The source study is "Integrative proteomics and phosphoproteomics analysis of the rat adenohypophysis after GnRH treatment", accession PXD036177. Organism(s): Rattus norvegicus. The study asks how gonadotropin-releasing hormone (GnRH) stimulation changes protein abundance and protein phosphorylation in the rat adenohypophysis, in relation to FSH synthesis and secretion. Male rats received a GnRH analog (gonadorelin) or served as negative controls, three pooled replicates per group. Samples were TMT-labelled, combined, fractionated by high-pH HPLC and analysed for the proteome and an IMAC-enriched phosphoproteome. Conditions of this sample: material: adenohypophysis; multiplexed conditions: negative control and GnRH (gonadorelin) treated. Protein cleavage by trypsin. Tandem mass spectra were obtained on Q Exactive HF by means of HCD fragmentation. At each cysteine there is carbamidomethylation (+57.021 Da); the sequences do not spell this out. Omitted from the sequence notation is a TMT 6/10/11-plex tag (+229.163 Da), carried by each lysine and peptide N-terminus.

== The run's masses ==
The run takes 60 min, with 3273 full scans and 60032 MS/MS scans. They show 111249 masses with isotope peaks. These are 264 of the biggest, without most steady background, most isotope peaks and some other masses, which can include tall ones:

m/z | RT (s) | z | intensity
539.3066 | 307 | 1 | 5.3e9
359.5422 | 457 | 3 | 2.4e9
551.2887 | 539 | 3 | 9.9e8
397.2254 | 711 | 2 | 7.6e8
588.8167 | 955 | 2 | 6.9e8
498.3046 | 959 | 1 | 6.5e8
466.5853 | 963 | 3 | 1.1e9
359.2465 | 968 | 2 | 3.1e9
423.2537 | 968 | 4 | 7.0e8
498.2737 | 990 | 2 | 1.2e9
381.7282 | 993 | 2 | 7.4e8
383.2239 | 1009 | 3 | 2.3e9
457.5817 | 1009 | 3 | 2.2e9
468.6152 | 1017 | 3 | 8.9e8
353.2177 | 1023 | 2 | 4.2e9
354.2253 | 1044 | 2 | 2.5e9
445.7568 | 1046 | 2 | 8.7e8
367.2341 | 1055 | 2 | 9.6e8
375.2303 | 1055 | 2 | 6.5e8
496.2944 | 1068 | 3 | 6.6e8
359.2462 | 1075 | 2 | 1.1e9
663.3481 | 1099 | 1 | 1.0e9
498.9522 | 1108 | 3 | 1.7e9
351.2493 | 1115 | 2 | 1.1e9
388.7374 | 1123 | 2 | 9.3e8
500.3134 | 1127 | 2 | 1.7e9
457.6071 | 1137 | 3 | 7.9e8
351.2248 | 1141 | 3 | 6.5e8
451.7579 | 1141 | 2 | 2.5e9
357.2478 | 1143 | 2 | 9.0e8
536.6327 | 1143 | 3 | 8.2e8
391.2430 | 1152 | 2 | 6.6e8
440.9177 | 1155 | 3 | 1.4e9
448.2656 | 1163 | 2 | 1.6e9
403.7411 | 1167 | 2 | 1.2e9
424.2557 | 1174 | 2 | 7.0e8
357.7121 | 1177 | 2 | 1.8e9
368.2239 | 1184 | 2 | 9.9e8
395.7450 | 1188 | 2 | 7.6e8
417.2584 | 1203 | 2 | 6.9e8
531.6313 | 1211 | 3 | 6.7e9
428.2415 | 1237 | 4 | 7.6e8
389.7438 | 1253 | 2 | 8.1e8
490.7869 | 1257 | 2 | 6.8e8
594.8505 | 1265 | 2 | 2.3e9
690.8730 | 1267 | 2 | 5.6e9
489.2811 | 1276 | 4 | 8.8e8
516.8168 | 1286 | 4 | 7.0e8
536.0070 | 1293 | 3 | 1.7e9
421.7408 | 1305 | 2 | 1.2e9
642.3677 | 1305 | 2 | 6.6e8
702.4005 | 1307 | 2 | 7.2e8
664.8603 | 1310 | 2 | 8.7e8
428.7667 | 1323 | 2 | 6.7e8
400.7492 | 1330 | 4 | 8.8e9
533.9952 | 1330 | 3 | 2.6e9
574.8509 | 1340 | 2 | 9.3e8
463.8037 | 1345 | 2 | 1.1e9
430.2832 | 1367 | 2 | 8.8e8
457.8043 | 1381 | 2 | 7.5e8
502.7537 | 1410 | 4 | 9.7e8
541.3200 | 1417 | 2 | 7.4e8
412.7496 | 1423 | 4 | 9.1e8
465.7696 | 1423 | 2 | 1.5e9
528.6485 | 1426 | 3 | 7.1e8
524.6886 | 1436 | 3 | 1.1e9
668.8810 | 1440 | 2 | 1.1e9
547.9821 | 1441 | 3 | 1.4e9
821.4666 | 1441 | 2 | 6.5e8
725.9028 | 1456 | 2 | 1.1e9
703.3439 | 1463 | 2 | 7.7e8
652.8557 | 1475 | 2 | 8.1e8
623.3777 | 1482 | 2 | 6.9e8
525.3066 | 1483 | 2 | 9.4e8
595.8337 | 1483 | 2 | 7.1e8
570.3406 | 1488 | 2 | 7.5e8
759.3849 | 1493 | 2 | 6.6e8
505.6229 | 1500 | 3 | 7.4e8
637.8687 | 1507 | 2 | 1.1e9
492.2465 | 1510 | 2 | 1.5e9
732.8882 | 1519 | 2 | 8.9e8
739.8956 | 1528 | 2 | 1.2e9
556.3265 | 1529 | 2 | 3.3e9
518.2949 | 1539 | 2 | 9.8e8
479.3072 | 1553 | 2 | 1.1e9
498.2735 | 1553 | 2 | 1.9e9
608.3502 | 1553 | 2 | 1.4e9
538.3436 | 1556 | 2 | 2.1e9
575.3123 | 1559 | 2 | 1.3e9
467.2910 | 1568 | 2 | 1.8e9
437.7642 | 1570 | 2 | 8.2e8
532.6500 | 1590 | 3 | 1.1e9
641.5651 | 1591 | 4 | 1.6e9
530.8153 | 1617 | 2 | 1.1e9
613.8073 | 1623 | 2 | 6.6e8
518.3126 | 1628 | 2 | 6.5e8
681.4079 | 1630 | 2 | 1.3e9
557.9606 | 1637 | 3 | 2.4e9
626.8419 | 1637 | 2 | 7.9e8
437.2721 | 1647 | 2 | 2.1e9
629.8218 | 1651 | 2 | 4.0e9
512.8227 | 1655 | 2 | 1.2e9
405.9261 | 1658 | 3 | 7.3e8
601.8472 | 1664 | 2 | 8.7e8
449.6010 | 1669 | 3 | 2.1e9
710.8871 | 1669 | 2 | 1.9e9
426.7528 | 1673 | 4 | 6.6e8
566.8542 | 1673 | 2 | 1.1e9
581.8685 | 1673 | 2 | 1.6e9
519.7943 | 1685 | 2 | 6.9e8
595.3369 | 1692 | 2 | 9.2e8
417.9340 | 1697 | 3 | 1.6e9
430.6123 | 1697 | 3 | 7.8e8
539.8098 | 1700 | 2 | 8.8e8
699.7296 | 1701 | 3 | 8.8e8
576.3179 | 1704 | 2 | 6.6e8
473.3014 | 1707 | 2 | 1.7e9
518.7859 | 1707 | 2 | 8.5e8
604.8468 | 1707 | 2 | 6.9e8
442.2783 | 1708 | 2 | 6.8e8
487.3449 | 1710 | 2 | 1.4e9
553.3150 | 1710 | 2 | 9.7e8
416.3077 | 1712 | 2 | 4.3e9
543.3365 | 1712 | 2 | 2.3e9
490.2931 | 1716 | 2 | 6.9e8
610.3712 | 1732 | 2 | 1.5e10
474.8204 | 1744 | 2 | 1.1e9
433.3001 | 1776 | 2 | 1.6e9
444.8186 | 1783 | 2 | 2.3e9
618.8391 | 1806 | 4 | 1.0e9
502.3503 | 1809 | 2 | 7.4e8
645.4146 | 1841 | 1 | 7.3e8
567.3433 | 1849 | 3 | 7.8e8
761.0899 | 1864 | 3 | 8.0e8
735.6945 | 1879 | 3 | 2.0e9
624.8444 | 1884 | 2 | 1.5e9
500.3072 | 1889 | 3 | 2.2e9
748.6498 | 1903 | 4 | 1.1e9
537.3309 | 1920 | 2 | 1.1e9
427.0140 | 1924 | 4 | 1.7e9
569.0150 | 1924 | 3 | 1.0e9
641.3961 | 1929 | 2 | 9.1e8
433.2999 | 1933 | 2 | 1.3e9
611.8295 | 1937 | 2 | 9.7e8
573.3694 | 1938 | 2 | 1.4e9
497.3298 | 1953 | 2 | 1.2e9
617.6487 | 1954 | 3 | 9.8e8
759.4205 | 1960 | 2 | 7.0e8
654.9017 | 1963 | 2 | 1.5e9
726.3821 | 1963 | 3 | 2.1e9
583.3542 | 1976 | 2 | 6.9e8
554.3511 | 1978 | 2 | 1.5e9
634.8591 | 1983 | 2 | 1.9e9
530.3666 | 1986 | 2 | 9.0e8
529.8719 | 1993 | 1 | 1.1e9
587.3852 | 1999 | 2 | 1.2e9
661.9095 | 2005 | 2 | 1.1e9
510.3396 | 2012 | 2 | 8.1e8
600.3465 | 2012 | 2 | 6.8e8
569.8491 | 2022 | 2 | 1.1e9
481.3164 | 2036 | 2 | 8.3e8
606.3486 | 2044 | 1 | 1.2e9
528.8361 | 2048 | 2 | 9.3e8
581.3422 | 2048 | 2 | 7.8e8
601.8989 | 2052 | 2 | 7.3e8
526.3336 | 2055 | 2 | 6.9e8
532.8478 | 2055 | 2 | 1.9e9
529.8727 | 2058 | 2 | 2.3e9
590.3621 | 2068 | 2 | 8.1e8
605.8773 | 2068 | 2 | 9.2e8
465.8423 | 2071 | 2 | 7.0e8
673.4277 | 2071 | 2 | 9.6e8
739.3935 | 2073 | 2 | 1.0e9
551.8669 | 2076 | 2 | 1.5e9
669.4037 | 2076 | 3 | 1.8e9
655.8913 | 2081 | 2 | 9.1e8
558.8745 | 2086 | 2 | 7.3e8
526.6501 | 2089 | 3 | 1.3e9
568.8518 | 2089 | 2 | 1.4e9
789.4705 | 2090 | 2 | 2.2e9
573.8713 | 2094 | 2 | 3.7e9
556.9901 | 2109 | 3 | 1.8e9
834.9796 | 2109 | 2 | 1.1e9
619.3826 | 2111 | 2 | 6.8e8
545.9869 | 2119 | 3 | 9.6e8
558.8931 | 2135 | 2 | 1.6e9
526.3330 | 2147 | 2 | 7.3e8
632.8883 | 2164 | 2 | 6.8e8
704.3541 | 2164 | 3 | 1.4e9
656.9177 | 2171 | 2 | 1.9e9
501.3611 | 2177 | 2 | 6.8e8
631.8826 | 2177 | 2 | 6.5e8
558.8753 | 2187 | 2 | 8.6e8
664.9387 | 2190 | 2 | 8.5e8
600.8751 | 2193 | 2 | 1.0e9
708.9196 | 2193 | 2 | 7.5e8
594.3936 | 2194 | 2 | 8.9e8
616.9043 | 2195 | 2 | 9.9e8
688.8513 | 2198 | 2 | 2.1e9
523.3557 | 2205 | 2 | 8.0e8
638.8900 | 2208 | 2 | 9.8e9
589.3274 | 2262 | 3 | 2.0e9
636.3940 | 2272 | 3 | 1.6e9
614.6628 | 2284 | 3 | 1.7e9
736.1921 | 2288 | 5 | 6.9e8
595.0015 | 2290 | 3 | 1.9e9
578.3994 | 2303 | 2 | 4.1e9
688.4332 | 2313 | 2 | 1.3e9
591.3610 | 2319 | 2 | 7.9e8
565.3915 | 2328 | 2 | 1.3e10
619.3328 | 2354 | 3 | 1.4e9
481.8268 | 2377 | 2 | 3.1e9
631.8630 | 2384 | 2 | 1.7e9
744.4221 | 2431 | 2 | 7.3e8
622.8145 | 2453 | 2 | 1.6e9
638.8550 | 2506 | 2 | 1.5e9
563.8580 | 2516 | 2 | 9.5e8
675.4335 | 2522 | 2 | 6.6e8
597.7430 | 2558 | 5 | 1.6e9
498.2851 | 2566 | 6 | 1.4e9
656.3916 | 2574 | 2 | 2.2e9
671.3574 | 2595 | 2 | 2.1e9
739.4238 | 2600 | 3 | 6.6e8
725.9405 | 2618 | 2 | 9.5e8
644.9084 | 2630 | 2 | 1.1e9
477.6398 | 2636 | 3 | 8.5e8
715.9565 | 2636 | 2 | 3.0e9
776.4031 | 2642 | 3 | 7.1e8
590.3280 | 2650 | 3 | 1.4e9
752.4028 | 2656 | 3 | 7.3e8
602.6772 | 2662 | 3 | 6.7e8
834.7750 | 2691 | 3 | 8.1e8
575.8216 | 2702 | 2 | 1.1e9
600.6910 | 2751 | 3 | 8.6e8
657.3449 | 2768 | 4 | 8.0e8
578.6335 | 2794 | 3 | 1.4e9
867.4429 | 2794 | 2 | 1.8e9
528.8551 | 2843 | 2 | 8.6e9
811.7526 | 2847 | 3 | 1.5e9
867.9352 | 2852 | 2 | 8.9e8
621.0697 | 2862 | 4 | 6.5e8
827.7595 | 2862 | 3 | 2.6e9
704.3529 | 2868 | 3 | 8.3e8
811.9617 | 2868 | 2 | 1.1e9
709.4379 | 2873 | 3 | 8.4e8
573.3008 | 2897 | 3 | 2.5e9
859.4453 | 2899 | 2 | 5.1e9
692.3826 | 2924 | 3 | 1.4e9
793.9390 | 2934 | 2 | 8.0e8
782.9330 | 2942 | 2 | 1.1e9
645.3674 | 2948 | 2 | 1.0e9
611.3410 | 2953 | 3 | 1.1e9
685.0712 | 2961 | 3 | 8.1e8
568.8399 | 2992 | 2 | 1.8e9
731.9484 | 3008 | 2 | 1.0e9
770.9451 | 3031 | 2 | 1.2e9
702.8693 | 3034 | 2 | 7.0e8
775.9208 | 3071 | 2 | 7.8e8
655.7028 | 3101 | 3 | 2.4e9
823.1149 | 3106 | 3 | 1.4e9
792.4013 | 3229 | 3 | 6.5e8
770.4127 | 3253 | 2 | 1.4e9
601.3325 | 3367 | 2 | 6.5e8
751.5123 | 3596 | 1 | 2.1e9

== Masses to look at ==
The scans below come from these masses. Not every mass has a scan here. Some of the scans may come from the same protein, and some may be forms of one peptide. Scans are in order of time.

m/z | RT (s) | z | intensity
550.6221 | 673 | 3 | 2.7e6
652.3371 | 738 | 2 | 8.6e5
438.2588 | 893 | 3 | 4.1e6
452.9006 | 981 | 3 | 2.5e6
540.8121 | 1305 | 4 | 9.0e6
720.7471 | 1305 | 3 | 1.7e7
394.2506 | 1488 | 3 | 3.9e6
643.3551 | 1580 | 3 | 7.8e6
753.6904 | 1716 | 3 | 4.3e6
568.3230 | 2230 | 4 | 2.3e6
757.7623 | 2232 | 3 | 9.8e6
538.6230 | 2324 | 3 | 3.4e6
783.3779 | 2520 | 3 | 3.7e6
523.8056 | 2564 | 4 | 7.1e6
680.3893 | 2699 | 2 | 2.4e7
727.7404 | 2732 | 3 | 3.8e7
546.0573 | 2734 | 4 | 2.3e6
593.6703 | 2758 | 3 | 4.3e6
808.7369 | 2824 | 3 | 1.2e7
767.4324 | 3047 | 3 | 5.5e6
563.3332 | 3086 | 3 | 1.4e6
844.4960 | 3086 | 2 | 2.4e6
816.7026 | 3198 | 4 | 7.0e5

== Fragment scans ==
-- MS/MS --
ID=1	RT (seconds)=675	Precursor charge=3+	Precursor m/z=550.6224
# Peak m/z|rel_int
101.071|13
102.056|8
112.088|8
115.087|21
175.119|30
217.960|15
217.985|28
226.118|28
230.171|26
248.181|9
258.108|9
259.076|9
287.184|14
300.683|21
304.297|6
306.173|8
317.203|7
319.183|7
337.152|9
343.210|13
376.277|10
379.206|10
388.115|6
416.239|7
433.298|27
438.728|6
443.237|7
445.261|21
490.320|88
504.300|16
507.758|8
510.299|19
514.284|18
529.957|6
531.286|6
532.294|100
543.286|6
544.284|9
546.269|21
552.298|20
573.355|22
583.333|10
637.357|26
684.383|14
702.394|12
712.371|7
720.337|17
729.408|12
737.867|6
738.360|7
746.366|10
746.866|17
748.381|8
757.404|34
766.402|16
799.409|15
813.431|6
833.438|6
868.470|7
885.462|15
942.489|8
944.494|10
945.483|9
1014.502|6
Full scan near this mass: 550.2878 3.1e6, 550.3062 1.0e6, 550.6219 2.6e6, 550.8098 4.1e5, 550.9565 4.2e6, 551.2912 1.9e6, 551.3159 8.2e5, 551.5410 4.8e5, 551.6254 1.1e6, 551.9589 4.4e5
Peak annotations: 102.06: immonium E; 112.09: immonium R-NH3; 175.12: y1; 230.17: whole tag; 300.68: y5++; 343.21: y3; 543.29: y10-H2O++; 544.28: prec-H2O+++; 546.27: b4; 552.30: y10++; 583.33: y5-NH3; 712.37: y6-NH3; 720.34: b6; 729.41: y6; 737.87: b13++; 799.41: y7-NH3
Call: GGSDSSLSETRPAR at M+1 0.85
Source protein: Spectrin repeat containing nuclear envelope protein 1 (Syne1, A0ABK0LEP2)

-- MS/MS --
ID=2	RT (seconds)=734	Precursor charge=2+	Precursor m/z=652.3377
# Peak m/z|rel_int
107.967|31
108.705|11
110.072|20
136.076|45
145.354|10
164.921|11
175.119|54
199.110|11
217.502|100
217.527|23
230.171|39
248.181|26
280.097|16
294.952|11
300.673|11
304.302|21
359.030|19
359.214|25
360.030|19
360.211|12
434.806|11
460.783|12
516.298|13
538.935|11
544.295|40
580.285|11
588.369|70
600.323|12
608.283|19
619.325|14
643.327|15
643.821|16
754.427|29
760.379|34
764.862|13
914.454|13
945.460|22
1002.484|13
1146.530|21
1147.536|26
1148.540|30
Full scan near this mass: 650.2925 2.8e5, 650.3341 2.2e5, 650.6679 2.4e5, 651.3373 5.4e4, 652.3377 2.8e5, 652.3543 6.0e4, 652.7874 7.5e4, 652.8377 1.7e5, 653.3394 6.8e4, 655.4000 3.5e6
Peak annotations: 175.12: y1; 230.17: whole tag; 359.21: b1; 516.30: a3; 544.30: b3; 643.33: prec-H2O++; 643.82: prec-NH3++; 754.43: b5; 760.38: y6; 914.45: b6; 945.46: y8
Call: EGQPICSQR 0.65
Source protein: Integrin beta-3 (Itgb3, Q8R2H2), if the peptide is right

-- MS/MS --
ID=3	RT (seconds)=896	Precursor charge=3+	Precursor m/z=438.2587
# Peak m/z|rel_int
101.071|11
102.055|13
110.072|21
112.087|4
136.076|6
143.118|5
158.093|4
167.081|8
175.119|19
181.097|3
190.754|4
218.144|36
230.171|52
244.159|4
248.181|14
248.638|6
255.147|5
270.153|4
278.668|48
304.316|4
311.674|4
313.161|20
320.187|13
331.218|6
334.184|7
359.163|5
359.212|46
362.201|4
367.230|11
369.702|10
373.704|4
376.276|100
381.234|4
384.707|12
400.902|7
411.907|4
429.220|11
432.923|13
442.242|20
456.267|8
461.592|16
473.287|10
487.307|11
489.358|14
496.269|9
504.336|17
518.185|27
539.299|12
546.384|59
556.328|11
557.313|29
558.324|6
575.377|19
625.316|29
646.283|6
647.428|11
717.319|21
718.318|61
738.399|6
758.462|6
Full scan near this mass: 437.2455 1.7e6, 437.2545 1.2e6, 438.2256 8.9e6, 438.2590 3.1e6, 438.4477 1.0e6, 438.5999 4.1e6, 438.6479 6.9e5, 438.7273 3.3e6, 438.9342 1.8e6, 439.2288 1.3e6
Peak annotations: 101.07: immonium Q; 102.06: immonium E; 110.07: immonium H; 230.17: whole tag; 244.16: y2-NH3++; 248.64: b2++; 313.16: b3++; 367.23: b1; 369.70: b4++; 376.28: y1; 487.31: y2-NH3; 496.27: b2; 504.34: y2; 575.38: y3; 625.32: b3; 738.40: b4
Call: HEELAQK 0.98
Source protein: Spectrin repeat containing nuclear envelope protein 1 (Syne1, A0ABK0LEP2)

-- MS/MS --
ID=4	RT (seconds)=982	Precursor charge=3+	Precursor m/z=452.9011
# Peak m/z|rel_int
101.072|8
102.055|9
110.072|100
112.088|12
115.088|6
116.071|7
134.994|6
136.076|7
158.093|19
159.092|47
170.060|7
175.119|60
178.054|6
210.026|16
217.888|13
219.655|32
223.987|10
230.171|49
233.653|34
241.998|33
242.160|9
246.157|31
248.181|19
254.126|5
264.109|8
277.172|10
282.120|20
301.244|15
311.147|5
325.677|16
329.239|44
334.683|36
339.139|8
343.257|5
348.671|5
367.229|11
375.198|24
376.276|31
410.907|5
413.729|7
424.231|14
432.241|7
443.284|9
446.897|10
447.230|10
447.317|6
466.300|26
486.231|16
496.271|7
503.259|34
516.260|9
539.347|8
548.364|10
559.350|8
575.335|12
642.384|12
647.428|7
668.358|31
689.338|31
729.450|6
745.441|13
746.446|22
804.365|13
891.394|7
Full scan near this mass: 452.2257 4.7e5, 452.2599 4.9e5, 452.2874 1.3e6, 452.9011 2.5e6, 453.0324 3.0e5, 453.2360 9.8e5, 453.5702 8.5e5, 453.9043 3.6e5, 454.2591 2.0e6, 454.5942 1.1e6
Peak annotations: 101.07: immonium Q; 102.06: immonium E; 110.07: immonium H; 112.09: immonium R-NH3; 158.09: y1-NH3; 159.09: immonium W; 175.12: y1; 230.17: whole tag; 233.65: b2++; 246.16: y2; 277.17: b3++; 301.24: a1; 325.68: b4-H2O++; 329.24: b1; 334.68: b4++; 375.20: y3; 446.90: prec-H2O+++; 447.23: prec-NH3+++; 466.30: b2; 486.23: y4-NH3; 503.26: y4; 668.36: b4; 689.34: y5; 804.37: y6; 891.39: y7
Call: VHSDWQEAR 0.99
Source protein: Calpain-15 (Capn15, A0A0G2KAS0)

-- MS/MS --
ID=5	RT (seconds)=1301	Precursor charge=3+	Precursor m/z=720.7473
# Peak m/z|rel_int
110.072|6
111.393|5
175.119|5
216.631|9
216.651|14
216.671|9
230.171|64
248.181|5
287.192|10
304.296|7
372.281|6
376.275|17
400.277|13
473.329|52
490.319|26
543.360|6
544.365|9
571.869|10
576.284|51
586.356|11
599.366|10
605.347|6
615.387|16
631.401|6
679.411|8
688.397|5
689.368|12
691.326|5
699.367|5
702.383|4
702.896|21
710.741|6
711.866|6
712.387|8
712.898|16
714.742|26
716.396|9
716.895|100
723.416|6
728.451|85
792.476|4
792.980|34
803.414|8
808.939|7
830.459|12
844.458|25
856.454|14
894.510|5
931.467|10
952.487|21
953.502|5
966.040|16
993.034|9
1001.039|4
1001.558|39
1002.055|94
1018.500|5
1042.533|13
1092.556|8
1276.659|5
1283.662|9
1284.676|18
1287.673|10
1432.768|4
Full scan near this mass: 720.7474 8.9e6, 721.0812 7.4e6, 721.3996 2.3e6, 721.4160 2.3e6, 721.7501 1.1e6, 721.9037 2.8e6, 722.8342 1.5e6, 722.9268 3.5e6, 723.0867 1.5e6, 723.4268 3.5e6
Peak annotations: 230.17: whole tag; 287.19: b1; 376.28: y1; 473.33: y2; 543.36: y6++; 544.37: y3; 571.87: y7++; 576.28: b4; 615.39: y8++; 631.40: y4; 679.41: y9++; 714.74: prec-H2O+++; 716.90: b11++; 728.45: y5; 792.98: y12++; 803.41: b7; 808.94: b13++; 844.46: b14++; 931.47: b8; 1018.50: b9; 1432.77: b11
Call: GSSDGGLQSGKPSAPK 0.99
Source protein: Proline-, glutamic acid- and leucine-rich protein 1 (Pelp1, Q56B11)

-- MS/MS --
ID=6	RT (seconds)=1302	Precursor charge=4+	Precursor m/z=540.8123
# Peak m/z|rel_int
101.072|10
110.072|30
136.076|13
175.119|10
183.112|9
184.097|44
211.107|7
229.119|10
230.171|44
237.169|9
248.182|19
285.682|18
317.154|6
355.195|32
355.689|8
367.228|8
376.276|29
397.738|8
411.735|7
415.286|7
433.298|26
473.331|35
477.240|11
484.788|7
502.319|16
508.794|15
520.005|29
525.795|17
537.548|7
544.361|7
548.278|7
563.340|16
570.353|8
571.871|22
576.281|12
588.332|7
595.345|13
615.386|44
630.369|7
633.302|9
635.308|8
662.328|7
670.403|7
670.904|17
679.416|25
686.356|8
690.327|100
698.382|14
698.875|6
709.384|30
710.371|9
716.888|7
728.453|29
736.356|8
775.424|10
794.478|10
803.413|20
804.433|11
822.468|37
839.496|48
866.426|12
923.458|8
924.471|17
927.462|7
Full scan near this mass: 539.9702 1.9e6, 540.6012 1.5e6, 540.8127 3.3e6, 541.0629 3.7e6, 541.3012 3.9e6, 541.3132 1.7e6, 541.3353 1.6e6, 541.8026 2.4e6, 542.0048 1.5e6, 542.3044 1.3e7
Same neutral mass as scan 5, in a different charge state and at about the same time. The peaks in common include that scan's b11++, y1, y2, y3, y5, y7++, y8++ and y9++.
Peak annotations: 101.07: immonium Q; 230.17: whole tag; 237.17: y2++; 376.28: y1; 473.33: y2; 502.32: SGK internal; 544.36: y3; 571.87: y7++; 576.28: b4; 615.39: y8++; 633.30: b5; 662.33: a6; 670.40: y9-H2O++; 670.90: y9-NH3++; 679.42: y9++; 690.33: b6; 716.89: b11++; 728.45: y5; 803.41: b7
Call: GSSDGGLQSGKPSAPK 0.99
Source protein: Proline-, glutamic acid- and leucine-rich protein 1 (Pelp1, Q56B11)

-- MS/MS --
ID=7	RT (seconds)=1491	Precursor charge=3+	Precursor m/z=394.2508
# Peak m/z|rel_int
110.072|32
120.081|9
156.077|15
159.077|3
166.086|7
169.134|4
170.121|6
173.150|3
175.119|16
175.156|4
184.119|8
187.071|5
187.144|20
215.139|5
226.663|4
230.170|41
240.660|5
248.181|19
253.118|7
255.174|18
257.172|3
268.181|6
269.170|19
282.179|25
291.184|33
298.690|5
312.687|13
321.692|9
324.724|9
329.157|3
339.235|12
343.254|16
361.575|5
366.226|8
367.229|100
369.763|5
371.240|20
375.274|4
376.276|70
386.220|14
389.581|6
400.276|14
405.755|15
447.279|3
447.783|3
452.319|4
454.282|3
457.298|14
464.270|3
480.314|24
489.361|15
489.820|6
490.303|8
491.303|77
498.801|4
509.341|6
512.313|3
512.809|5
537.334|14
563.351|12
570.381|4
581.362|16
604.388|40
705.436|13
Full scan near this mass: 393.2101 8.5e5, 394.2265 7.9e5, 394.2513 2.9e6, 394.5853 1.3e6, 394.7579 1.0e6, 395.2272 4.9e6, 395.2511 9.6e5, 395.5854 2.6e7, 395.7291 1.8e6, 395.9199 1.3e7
Peak annotations: 175.12: y1; 230.17: whole tag; 339.24: b4-H2O++; 343.25: b1; 371.24: y3; 405.76: b5++; 454.28: b6++
Call: LPVRDPVR 0.55
Source protein: Spectrin repeat containing nuclear envelope protein 1 (Syne1, A0ABK0LEP2), if the peptide is right

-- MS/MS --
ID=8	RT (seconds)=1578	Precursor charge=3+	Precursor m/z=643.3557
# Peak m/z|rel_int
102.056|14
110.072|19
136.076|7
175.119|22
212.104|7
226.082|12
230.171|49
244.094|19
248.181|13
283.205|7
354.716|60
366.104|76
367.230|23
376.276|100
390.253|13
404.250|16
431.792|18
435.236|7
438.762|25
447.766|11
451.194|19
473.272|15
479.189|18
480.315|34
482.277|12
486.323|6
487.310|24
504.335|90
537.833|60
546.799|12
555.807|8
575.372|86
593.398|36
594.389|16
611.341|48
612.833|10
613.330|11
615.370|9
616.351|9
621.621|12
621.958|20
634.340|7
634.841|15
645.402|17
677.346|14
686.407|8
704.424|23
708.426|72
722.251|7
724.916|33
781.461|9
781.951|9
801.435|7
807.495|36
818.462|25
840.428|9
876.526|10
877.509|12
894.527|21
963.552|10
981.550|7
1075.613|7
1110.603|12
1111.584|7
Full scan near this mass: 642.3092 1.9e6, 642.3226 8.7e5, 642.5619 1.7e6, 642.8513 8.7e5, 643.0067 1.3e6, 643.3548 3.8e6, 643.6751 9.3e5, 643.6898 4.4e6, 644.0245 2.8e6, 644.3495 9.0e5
Peak annotations: 102.06: immonium E; 110.07: immonium H; 226.08: EN-H2O internal; 230.17: whole tag; 244.09: EN internal; 354.72: b4++; 367.23: b1; 376.28: y1; 404.25: b5++; 438.76: b6-H2O++; 447.77: b6++; 480.32: b2; 482.28: b7-H2O++; 486.32: y2-H2O; 487.31: y2-NH3; 504.34: y2; 546.80: b8-H2O++; 555.81: b8++; 575.37: y3; 593.40: b3; 677.35: b10++; 686.41: y4-H2O; 708.43: b4; 801.44: y5-NH3; 807.50: b5; 818.46: y5; 894.53: b6; 963.55: b7-H2O; 981.55: b7; 1110.60: b8
Call: HLIDVSSENEAQK 0.99
Source protein: Spectrin repeat containing nuclear envelope protein 1 (Syne1, A0ABK0LEP2)

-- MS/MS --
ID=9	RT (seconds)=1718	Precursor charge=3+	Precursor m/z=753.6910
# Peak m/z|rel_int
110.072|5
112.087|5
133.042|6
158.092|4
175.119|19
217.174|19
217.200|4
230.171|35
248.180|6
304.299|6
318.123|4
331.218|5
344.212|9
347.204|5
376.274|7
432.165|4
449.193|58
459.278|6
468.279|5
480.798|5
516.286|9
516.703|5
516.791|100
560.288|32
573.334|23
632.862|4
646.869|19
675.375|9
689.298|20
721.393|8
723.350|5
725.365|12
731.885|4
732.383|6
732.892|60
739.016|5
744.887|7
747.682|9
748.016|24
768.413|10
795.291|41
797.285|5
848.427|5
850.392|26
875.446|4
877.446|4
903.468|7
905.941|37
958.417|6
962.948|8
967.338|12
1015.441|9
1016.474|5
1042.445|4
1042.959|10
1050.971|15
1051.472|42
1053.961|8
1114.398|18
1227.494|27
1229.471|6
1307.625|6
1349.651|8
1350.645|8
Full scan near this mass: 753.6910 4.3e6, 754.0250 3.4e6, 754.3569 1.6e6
Peak annotations: 112.09: immonium R-NH3; 133.04: immonium C(cam); 158.09: y1-NH3; 175.12: y1; 230.17: whole tag; 318.12: y2-NH3; 344.21: b1; 432.17: y3-NH3; 449.19: y3; 459.28: b4++; 516.79: b5++; 560.29: b3; 573.33: b6++; 646.87: b7++; 675.38: b8++; 732.89: b9++; 747.68: prec-H2O+++; 748.02: prec-NH3+++; 768.41: b10++; 795.29: y6; 848.43: b11++; 850.39: y12++; 905.94: b12++; 958.42: y14++; 962.95: b13++; 967.34: y8; 1114.40: y9; 1227.49: y10
Call: NTDKDIFGDACDNCR 0.99
Source protein: Thrombospondin-4 (Thbs4, P49744)

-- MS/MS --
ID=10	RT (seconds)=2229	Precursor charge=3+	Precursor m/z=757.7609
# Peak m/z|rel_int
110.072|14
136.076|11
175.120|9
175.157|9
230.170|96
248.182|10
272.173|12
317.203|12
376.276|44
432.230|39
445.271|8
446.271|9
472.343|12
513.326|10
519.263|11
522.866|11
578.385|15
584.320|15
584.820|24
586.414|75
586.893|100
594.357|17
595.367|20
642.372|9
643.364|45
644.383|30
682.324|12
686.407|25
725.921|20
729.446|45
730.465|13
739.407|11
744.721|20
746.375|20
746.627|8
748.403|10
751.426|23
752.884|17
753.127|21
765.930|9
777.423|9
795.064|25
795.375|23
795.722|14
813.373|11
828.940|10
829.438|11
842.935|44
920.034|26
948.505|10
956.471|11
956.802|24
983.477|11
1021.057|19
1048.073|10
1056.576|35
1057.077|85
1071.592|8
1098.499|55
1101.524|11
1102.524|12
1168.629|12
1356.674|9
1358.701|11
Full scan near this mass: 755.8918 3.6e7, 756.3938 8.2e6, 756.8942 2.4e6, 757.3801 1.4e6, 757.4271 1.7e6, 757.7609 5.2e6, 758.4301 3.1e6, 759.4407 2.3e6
Peak annotations: 136.08: immonium Y; 230.17: whole tag; 317.20: b1; 376.28: y1; 432.23: b2; 472.34: y4++; 519.26: b3; 522.87: y5++; 578.39: y6-NH3++; 586.41: y3; 586.89: y6++; 682.32: b4; 751.43: prec-H2O+++; 813.37: b5; 842.94: b11++; 920.03: y12++; 983.48: b7; 1098.50: b8
Call: SDSYMGLDQTKPLK at M+1 0.99
Source protein: SEC63 homolog, protein translocation regulator (Sec63, A0A8I5ZYJ9)

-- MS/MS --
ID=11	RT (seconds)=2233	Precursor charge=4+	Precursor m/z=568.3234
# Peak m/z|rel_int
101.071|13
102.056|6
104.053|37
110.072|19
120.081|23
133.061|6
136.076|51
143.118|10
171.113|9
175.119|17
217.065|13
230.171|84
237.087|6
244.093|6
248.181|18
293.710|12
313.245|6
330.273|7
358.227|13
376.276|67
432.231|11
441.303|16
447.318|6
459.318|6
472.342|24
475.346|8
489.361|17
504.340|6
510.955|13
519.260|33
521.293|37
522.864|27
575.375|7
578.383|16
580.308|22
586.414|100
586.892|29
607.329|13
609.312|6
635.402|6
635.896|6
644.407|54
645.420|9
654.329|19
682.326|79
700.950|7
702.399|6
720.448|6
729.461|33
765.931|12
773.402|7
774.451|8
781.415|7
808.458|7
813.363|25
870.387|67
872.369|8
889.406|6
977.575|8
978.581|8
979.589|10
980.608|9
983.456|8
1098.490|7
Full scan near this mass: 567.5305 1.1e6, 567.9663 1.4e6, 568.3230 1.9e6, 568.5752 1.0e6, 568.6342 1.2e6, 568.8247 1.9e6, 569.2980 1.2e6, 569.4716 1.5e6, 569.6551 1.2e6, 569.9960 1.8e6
Peak annotations: 101.07: immonium Q; 104.05: immonium M; 136.08: immonium Y; 143.12: GL-CO internal; 171.11: GL internal; 230.17: whole tag; 244.09: DQ internal; 293.71: y3++; 376.28: y1; 432.23: b2; 472.34: y4++; 489.36: y2; 519.26: b3; 522.86: y5++; 578.38: y6-NH3++; 586.41: y3; 586.89: y6++; 635.40: y7-H2O++; 635.90: y7-NH3++; 644.41: y7++; 654.33: a4; 682.33: b4; 700.95: y8++; 702.40: DQTK internal; 720.45: y9-H2O++; 729.46: y9++; 813.36: b5; 870.39: b6; 1098.49: b8
Call: SDSYMGLDQTKPLK 0.99
Source protein: SEC63 homolog, protein translocation regulator (Sec63, A0A8I5ZYJ9)

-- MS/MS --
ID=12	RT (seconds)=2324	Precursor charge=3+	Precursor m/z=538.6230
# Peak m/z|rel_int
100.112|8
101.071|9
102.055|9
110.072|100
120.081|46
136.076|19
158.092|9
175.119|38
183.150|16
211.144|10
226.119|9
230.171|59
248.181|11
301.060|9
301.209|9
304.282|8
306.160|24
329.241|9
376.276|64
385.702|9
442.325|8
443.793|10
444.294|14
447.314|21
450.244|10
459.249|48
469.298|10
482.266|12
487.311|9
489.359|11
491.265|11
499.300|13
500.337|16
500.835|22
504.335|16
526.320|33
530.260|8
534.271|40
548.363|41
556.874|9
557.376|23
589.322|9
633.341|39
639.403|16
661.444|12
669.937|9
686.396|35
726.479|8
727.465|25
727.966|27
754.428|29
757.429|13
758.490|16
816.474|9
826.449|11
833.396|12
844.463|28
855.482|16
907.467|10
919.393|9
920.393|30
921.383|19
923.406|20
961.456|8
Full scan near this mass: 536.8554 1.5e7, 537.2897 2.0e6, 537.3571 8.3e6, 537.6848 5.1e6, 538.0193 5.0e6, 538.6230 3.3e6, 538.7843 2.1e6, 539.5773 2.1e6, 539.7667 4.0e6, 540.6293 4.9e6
Peak annotations: 102.06: immonium E; 110.07: immonium H; 158.09: y1-NH3; 175.12: y1; 230.17: whole tag; 306.16: y2; 329.24: b1; 385.70: y6++; 442.33: b2; 491.27: b7++; 534.27: y4; 633.34: y5; 686.40: b4; 757.43: b5; 826.45: b6-H2O; 844.46: b6
Call: VLEDASHVVEMR 0.99
Source protein: Spectrin repeat containing nuclear envelope protein 1 (Syne1, A0ABK0LEP2)
Looks chimeric with: APAGIDTPLTAK (3+), giving 376.28: y1; 447.31: y2; 469.30: b3; 526.32: b4; 548.36: y3; 639.40: b5; 661.44: y4; 754.43: b6; 855.48: b7

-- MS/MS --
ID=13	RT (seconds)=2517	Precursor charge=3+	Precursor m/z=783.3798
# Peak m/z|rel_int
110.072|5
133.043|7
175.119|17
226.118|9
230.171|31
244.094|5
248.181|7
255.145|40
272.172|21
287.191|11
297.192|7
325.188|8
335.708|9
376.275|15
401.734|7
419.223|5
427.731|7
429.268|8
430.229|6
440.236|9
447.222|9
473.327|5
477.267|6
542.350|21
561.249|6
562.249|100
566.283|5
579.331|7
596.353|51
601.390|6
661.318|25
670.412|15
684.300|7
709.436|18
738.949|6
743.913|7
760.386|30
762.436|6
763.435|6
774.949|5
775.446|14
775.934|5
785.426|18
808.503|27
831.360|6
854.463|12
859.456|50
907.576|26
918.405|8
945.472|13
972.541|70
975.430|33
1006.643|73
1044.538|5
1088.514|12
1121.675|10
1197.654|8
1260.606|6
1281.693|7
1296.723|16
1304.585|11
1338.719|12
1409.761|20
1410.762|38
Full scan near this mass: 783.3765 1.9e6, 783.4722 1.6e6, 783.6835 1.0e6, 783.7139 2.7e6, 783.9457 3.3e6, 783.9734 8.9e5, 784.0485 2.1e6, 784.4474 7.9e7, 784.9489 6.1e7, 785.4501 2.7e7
Peak annotations: 110.07: immonium H; 133.04: immonium C(cam); 175.12: y1; 230.17: whole tag; 429.27: b2; 440.24: y3; 542.35: b3; 670.41: b4; 684.30: y5; 785.43: b5; 918.41: y7; 945.47: b6; 975.43: y8; 1044.54: b7; 1088.51: y9; 1260.61: b9; 1304.59: y11
Call: QALQDCVSELGSFEDQHR 0.99
Source protein: Spectrin repeat containing nuclear envelope protein 1 (Syne1, A0ABK0LEP2)

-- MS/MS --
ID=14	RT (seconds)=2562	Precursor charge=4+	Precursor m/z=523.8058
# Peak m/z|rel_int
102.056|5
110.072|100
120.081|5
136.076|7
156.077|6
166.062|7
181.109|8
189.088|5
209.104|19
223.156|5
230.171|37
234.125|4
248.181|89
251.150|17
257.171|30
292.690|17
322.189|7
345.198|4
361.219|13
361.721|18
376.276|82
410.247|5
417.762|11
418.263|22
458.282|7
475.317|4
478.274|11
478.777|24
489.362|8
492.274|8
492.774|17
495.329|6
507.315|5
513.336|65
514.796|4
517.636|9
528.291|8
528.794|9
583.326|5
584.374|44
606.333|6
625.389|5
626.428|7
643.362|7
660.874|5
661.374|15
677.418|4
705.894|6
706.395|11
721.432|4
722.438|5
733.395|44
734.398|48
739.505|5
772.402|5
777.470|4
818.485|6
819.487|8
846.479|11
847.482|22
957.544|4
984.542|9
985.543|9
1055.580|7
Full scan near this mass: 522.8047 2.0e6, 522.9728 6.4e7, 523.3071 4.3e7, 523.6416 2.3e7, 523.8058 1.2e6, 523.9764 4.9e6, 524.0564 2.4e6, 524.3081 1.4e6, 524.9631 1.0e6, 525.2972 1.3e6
Peak annotations: 102.06: immonium E; 110.07: immonium H; 136.08: immonium Y; 230.17: whole tag; 345.20: b1; 376.28: y1; 458.28: b2; 489.36: y2; 495.33: y6++; 625.39: y8++; 643.36: b4; 739.51: y4; 772.40: b5
Call: DLQGEAPYHLLHLK 0.99
Source protein: Spectrin repeat containing nuclear envelope protein 1 (Syne1, A0ABK0LEP2)

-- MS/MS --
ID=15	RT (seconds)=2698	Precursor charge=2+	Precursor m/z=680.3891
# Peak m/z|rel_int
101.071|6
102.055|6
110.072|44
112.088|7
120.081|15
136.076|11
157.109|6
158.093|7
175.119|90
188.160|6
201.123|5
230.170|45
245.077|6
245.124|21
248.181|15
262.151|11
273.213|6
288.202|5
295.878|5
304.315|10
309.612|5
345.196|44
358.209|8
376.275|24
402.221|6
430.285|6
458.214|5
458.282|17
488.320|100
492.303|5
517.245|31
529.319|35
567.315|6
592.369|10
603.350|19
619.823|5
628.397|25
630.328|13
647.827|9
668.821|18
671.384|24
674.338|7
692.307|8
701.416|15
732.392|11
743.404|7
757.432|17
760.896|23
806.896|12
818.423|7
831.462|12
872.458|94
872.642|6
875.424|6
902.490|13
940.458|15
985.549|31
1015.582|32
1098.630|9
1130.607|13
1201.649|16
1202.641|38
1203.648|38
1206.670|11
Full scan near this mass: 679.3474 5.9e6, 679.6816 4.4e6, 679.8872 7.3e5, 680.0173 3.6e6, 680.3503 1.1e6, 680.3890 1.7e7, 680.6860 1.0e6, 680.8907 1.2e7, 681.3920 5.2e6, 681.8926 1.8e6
Peak annotations: 102.06: immonium E; 112.09: immonium R-NH3; 157.11: y1-H2O; 158.09: y1-NH3; 175.12: y1; 201.12: IS internal; 230.17: whole tag; 245.08: ED internal; 245.12: y2-NH3; 262.15: y2; 345.20: b1; 358.21: y3-NH3; 430.29: a2; 458.28: b2; 488.32: y4; 529.32: b3; 603.35: y5; 671.38: prec-H2O++; 732.39: y6; 757.43: b5; 831.46: y7; 872.46: b6; 902.49: y8; 985.55: b7; 1015.58: y9; 1098.63: b8
Call: DLAVEDIISR 0.99
Source protein: Complement C8 alpha chain (C8a, D3ZWD6)

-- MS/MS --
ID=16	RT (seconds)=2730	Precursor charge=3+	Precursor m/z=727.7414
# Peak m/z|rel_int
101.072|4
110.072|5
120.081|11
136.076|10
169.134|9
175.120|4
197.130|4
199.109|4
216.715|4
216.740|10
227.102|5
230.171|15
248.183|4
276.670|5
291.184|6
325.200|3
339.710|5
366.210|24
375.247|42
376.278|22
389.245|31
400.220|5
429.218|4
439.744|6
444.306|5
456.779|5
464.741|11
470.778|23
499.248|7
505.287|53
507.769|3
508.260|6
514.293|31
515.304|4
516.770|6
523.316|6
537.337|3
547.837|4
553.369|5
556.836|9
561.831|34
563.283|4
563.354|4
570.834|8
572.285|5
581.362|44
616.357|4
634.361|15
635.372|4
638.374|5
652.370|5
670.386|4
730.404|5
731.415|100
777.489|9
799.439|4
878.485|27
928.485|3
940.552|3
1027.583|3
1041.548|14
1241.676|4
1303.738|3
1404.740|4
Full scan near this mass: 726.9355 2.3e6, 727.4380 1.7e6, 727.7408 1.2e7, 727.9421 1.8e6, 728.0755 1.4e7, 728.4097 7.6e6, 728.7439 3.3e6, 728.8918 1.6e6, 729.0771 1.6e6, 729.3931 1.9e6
Peak annotations: 110.07: immonium H; 120.08: immonium F; 136.08: immonium Y; 169.13: PV-CO internal; 197.13: PV internal; 199.11: PE-CO internal; 227.10: PE internal; 230.17: whole tag; 291.18: b3++; 339.71: b4++; 366.21: y4++; 376.28: y1; 389.25: b5++; 439.74: y5++; 444.31: b2; 470.78: b6++; 505.29: b7-H2O++; 514.29: b7++; 553.37: a3; 561.83: b8-H2O++; 563.35: b3-H2O; 570.83: b8++; 581.36: b3; 616.36: y3-H2O; 634.36: y3; 652.37: b9++; 731.42: y4; 777.49: b5; 878.49: y5; 940.55: b6; 1027.58: b7; 1041.55: y6; 1241.68: y8; 1303.74: b9; 1404.74: y9
Call: ITHPVYSLYFPEEK 0.99
Source protein: SEC63 homolog, protein translocation regulator (Sec63, A0A8I5ZYJ9)

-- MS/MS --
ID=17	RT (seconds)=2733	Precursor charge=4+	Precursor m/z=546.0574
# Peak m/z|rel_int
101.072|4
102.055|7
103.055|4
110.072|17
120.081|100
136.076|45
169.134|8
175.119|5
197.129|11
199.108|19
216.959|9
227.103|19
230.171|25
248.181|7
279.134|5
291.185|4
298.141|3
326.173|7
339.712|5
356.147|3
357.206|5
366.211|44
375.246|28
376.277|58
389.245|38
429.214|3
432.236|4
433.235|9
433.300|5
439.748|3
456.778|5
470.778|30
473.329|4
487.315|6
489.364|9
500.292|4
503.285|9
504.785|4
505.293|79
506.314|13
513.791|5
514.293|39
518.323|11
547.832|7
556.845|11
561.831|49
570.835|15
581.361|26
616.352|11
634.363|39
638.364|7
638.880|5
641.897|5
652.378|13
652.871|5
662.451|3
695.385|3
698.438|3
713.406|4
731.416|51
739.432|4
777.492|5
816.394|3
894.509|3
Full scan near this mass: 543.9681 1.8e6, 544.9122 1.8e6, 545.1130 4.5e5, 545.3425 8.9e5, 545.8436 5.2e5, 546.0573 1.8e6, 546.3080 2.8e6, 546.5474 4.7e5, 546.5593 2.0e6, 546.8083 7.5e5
Same neutral mass as scan 16, at another charge and at about the same time. Recurring here: that scan's b6++, b7++, b8++, y1, y3, y4, y4++ and y5++.
Peak annotations: 102.06: immonium E; 110.07: immonium H; 120.08: immonium F; 136.08: immonium Y; 169.13: PV-CO internal; 197.13: PV internal; 199.11: PE-CO internal; 227.10: PE internal; 230.17: whole tag; 291.19: b3++; 339.71: b4++; 356.15: PEE internal; 357.21: y4-H2O++; 366.21: y4++; 376.28: y1; 389.25: b5++; 439.75: y5++; 470.78: b6++; 487.32: y2-H2O; 505.29: b7-H2O++; 514.29: b7++; 561.83: b8-H2O++; 570.84: b8++; 581.36: b3; 616.35: y3-H2O; 634.36: y3; 713.41: y4-H2O; 731.42: y4; 777.49: b5
Call: ITHPVYSLYFPEEK 0.99
Source protein: SEC63 homolog, protein translocation regulator (Sec63, A0A8I5ZYJ9)

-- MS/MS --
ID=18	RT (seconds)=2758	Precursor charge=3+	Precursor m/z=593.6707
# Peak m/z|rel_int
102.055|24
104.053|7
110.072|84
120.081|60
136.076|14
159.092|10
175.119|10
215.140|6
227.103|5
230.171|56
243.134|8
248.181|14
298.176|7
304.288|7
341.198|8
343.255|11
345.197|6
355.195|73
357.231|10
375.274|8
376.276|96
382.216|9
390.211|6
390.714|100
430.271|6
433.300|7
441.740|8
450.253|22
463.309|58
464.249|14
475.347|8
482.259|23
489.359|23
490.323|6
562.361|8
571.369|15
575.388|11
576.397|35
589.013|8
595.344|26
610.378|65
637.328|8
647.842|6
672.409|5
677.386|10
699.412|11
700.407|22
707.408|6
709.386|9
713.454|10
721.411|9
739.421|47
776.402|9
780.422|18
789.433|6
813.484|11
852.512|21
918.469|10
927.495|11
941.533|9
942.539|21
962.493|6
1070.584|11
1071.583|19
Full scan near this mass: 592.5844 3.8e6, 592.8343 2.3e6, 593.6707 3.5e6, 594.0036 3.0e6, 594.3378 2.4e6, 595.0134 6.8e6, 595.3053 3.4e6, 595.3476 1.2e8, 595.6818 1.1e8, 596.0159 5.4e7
Peak annotations: 102.06: immonium E; 110.07: immonium H; 120.08: immonium F; 215.14: LE-CO internal; 230.17: whole tag; 243.13: LE internal; 298.18: b3++; 345.20: b1; 355.20: b4++; 376.28: y1; 390.71: b5++; 463.31: y2; 464.25: b6++; 482.26: b2; 595.34: b3; 610.38: y3; 709.39: b4; 721.41: y4-H2O; 739.42: y4; 780.42: b5; 852.51: y5; 927.50: b6
Call: DHLNAFLEFSK 0.99
Source protein: Spectrin repeat containing nuclear envelope protein 1 (Syne1, A0ABK0LEP2)

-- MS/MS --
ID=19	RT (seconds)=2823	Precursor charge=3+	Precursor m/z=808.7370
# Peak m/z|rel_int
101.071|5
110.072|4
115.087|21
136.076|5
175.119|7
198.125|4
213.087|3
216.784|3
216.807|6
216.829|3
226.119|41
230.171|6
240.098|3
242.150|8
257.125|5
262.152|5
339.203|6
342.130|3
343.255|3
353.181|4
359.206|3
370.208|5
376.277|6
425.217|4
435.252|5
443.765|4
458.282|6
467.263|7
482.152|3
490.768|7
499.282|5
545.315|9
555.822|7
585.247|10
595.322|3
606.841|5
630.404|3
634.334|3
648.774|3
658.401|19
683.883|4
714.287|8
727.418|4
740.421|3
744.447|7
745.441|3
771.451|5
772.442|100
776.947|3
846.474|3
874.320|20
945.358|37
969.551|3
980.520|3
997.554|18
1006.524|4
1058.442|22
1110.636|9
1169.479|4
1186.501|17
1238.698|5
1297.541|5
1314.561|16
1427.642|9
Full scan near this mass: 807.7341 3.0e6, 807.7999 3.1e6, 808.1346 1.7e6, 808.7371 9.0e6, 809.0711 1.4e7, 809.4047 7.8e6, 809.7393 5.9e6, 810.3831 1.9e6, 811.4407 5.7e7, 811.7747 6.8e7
Peak annotations: 101.07: immonium Q; 136.08: immonium Y; 175.12: y1; 198.13: PQ-CO internal; 226.12: PQ internal; 230.17: whole tag; 242.15: QL internal; 257.13: QQ internal; 262.15: y2; 339.20: PQL internal; 343.26: b1; 370.21: QLQ internal; 425.22: y3; 458.28: b2; 467.26: PQLQ internal; 545.32: b3; 585.25: y4; 595.32: PQLQQ internal; 630.40: a4; 648.77: y10-H2O++; 658.40: b4; 714.29: y5; 744.45: a5; 772.44: b5; 874.32: y6; 945.36: y7; 980.52: b7-NH3; 997.55: b7; 1058.44: y8; 1110.64: b8; 1169.48: y9-NH3; 1186.50: y9; 1238.70: b9; 1297.54: y10-NH3; 1314.56: y10; 1427.64: y11
Call: LDSLNPQLQQLACECYSR 0.99
Source protein: Proline-, glutamic acid- and leucine-rich protein 1 (Pelp1, Q56B11)

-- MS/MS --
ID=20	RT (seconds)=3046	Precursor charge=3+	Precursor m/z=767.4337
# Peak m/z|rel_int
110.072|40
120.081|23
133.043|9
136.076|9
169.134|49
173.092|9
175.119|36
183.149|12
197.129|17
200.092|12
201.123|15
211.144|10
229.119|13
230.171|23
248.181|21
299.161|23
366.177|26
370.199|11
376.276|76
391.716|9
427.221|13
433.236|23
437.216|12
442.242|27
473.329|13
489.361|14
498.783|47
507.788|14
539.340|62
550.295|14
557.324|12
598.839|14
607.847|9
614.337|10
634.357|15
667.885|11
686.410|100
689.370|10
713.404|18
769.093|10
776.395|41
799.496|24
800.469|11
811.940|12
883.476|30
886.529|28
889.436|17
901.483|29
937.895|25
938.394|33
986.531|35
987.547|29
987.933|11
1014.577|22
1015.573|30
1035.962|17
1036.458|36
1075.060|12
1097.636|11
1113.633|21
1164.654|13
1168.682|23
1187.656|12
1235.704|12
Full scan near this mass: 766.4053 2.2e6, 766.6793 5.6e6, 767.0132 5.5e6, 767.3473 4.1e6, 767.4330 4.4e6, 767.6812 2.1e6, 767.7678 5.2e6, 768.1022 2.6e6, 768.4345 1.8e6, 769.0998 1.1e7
Peak annotations: 120.08: immonium F; 136.08: immonium Y; 230.17: whole tag; 376.28: y1; 539.34: y2; 614.34: b4; 686.41: y3; 713.40: b5; 799.50: y4; 883.48: b7-H2O; 886.53: y5; 901.48: b7; 1014.58: b8; 1015.57: y6; 1113.63: b9; 1187.66: y8
Call: APESVSTIVTAESIFYK 0.98
Source protein: GATA zinc finger domain-containing protein 1 (Gatad1, A6K283)

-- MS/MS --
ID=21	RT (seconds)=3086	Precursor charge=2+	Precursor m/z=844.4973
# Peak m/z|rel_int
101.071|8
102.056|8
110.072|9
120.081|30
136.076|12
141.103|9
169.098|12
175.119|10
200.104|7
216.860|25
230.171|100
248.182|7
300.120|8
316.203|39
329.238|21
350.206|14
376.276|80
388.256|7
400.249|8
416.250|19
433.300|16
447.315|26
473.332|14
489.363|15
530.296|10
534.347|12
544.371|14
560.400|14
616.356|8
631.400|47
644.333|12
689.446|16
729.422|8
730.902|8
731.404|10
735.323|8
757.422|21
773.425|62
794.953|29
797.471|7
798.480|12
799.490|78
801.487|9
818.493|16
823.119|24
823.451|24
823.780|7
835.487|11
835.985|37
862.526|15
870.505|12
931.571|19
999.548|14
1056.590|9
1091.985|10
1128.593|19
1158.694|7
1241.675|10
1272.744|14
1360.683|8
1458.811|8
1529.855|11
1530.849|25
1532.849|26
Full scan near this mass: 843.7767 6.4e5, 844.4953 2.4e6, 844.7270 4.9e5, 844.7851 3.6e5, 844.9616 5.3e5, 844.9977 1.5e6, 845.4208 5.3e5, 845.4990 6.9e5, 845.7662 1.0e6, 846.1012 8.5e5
Peak annotations: 102.06: immonium E; 230.17: whole tag; 376.28: y1; 388.26: a1; 416.25: b1; 447.32: y2; 530.30: b2; 560.40: y3; 644.33: b3; 689.45: y4; 729.42: a4; 757.42: b4; 818.49: y5; 835.49: prec-H2O++; 835.99: prec-NH3++; 870.51: b5; 931.57: y6; 999.55: b6; 1128.59: b7; 1158.69: y8; 1241.68: b8; 1272.74: y9
Call: WNNLLEEIAK 0.99
Source protein: Spectrin repeat containing nuclear envelope protein 1 (Syne1, A0ABK0LEP2)

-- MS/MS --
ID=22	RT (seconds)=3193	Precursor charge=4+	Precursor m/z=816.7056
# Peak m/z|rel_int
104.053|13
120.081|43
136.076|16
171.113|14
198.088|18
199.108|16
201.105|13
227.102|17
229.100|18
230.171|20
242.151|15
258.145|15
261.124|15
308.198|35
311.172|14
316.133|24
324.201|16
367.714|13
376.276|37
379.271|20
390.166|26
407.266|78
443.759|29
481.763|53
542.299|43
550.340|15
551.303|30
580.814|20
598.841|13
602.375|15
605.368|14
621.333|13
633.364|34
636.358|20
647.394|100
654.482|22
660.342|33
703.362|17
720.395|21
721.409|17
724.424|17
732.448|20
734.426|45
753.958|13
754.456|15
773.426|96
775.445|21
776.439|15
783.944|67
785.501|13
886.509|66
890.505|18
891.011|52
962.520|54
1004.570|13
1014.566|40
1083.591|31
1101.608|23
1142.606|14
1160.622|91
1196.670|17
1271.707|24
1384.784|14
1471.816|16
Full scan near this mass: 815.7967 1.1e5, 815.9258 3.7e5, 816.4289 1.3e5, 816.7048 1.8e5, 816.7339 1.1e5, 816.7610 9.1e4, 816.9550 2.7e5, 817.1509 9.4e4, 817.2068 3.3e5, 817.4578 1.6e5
Peak annotations: 104.05: immonium M; 171.11: IG internal; 199.11: PT internal; 201.11: PM-CO internal; 227.10: PE internal; 229.10: PM internal; 230.17: whole tag; 242.15: LQ internal; 258.15: SIG internal; 308.20: PPL internal; 316.13: PMS internal; 324.20: y4++; 367.71: y5++; 376.28: y1; 407.27: PPLV internal; 481.76: y7++; 550.34: y3; 580.81: y9++; 605.37: PPLVPT internal; 633.36: PEPPLV internal; 647.39: y4; 660.34: b4; 734.43: y5; 773.43: b5; 783.94: y13++; 886.51: b6; 962.52: y7; 1014.57: b7; 1083.59: b8-H2O; 1101.61: b8; 1142.61: y9-H2O; 1160.62: y9; 1196.67: b9-H2O; 1271.71: b10; 1384.78: b11; 1471.82: b12
Call: ETEALLQSIGISPEPPLVPTPMSPSSK 0.99
Source protein: Dynein cytoplasmic 1 intermediate chain 1D (A0A173DW41)

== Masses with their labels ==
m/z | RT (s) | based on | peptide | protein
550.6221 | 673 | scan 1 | GGSDSSLSETRPAR at M+1 | Syne1
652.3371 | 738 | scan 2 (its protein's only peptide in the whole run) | EGQPICSQR (uncertain) | Itgb3, if the peptide is right (rests on one peptide)
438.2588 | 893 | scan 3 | HEELAQK | Syne1
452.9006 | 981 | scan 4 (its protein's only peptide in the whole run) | VHSDWQEAR | Capn15 (rests on one peptide)
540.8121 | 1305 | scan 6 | GSSDGGLQSGKPSAPK | Pelp1
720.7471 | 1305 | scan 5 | GSSDGGLQSGKPSAPK | Pelp1
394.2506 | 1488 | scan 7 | LPVRDPVR (uncertain) | Syne1, if the peptide is right
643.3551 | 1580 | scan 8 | HLIDVSSENEAQK | Syne1
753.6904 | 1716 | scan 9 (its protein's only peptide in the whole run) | NTDKDIFGDACDNCR | Thbs4 (rests on one peptide)
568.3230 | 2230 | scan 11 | SDSYMGLDQTKPLK | Sec63
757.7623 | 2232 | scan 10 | SDSYMGLDQTKPLK at M+1 | Sec63
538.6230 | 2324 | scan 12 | VLEDASHVVEMR | Syne1
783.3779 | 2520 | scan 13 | QALQDCVSELGSFEDQHR | Syne1
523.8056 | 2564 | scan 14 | DLQGEAPYHLLHLK | Syne1
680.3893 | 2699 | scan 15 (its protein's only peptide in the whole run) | DLAVEDIISR | C8a (rests on one peptide)
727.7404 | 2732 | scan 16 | ITHPVYSLYFPEEK | Sec63
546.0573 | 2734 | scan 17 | ITHPVYSLYFPEEK | Sec63
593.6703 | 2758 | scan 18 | DHLNAFLEFSK | Syne1
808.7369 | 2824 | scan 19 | LDSLNPQLQQLACECYSR | Pelp1
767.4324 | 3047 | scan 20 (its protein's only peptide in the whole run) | APESVSTIVTAESIFYK | Gatad1 (rests on one peptide)
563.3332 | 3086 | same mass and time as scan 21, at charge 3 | WNNLLEEIAK | Syne1
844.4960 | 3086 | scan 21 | WNNLLEEIAK | Syne1
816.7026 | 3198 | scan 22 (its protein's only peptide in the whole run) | ETEALLQSIGISPEPPLVPTPMSPSSK | Dynein cytoplasmic 1 intermediate chain 1D (A0A173DW41) (rests on one peptide)

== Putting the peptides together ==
- Scans 1, 3, 8, 12, 13, 14, 18 and 21: 8 peptides of Spectrin repeat containing nuclear envelope protein 1 (Syne1, A0ABK0LEP2). These scans cover residues 1000-1013, 1180-1192, 2089-2100, 2496-2513, 5784-5790, 6840-6850, 7223-7232 and 8745-8758 of its 8820 residues. Scan 7 may belong here too.
- Scans 5, 6 and 19: 2 peptides of Proline-, glutamic acid- and leucine-rich protein 1 (Pelp1, Q56B11). These scans cover residues 225-242 and 481-496 of its 1130 residues.
- Scans 10, 11, 16 and 17: 2 peptides of SEC63 homolog, protein translocation regulator (Sec63, A0A8I5ZYJ9). These scans cover residues 634-647 and 700-713 of its 760 residues.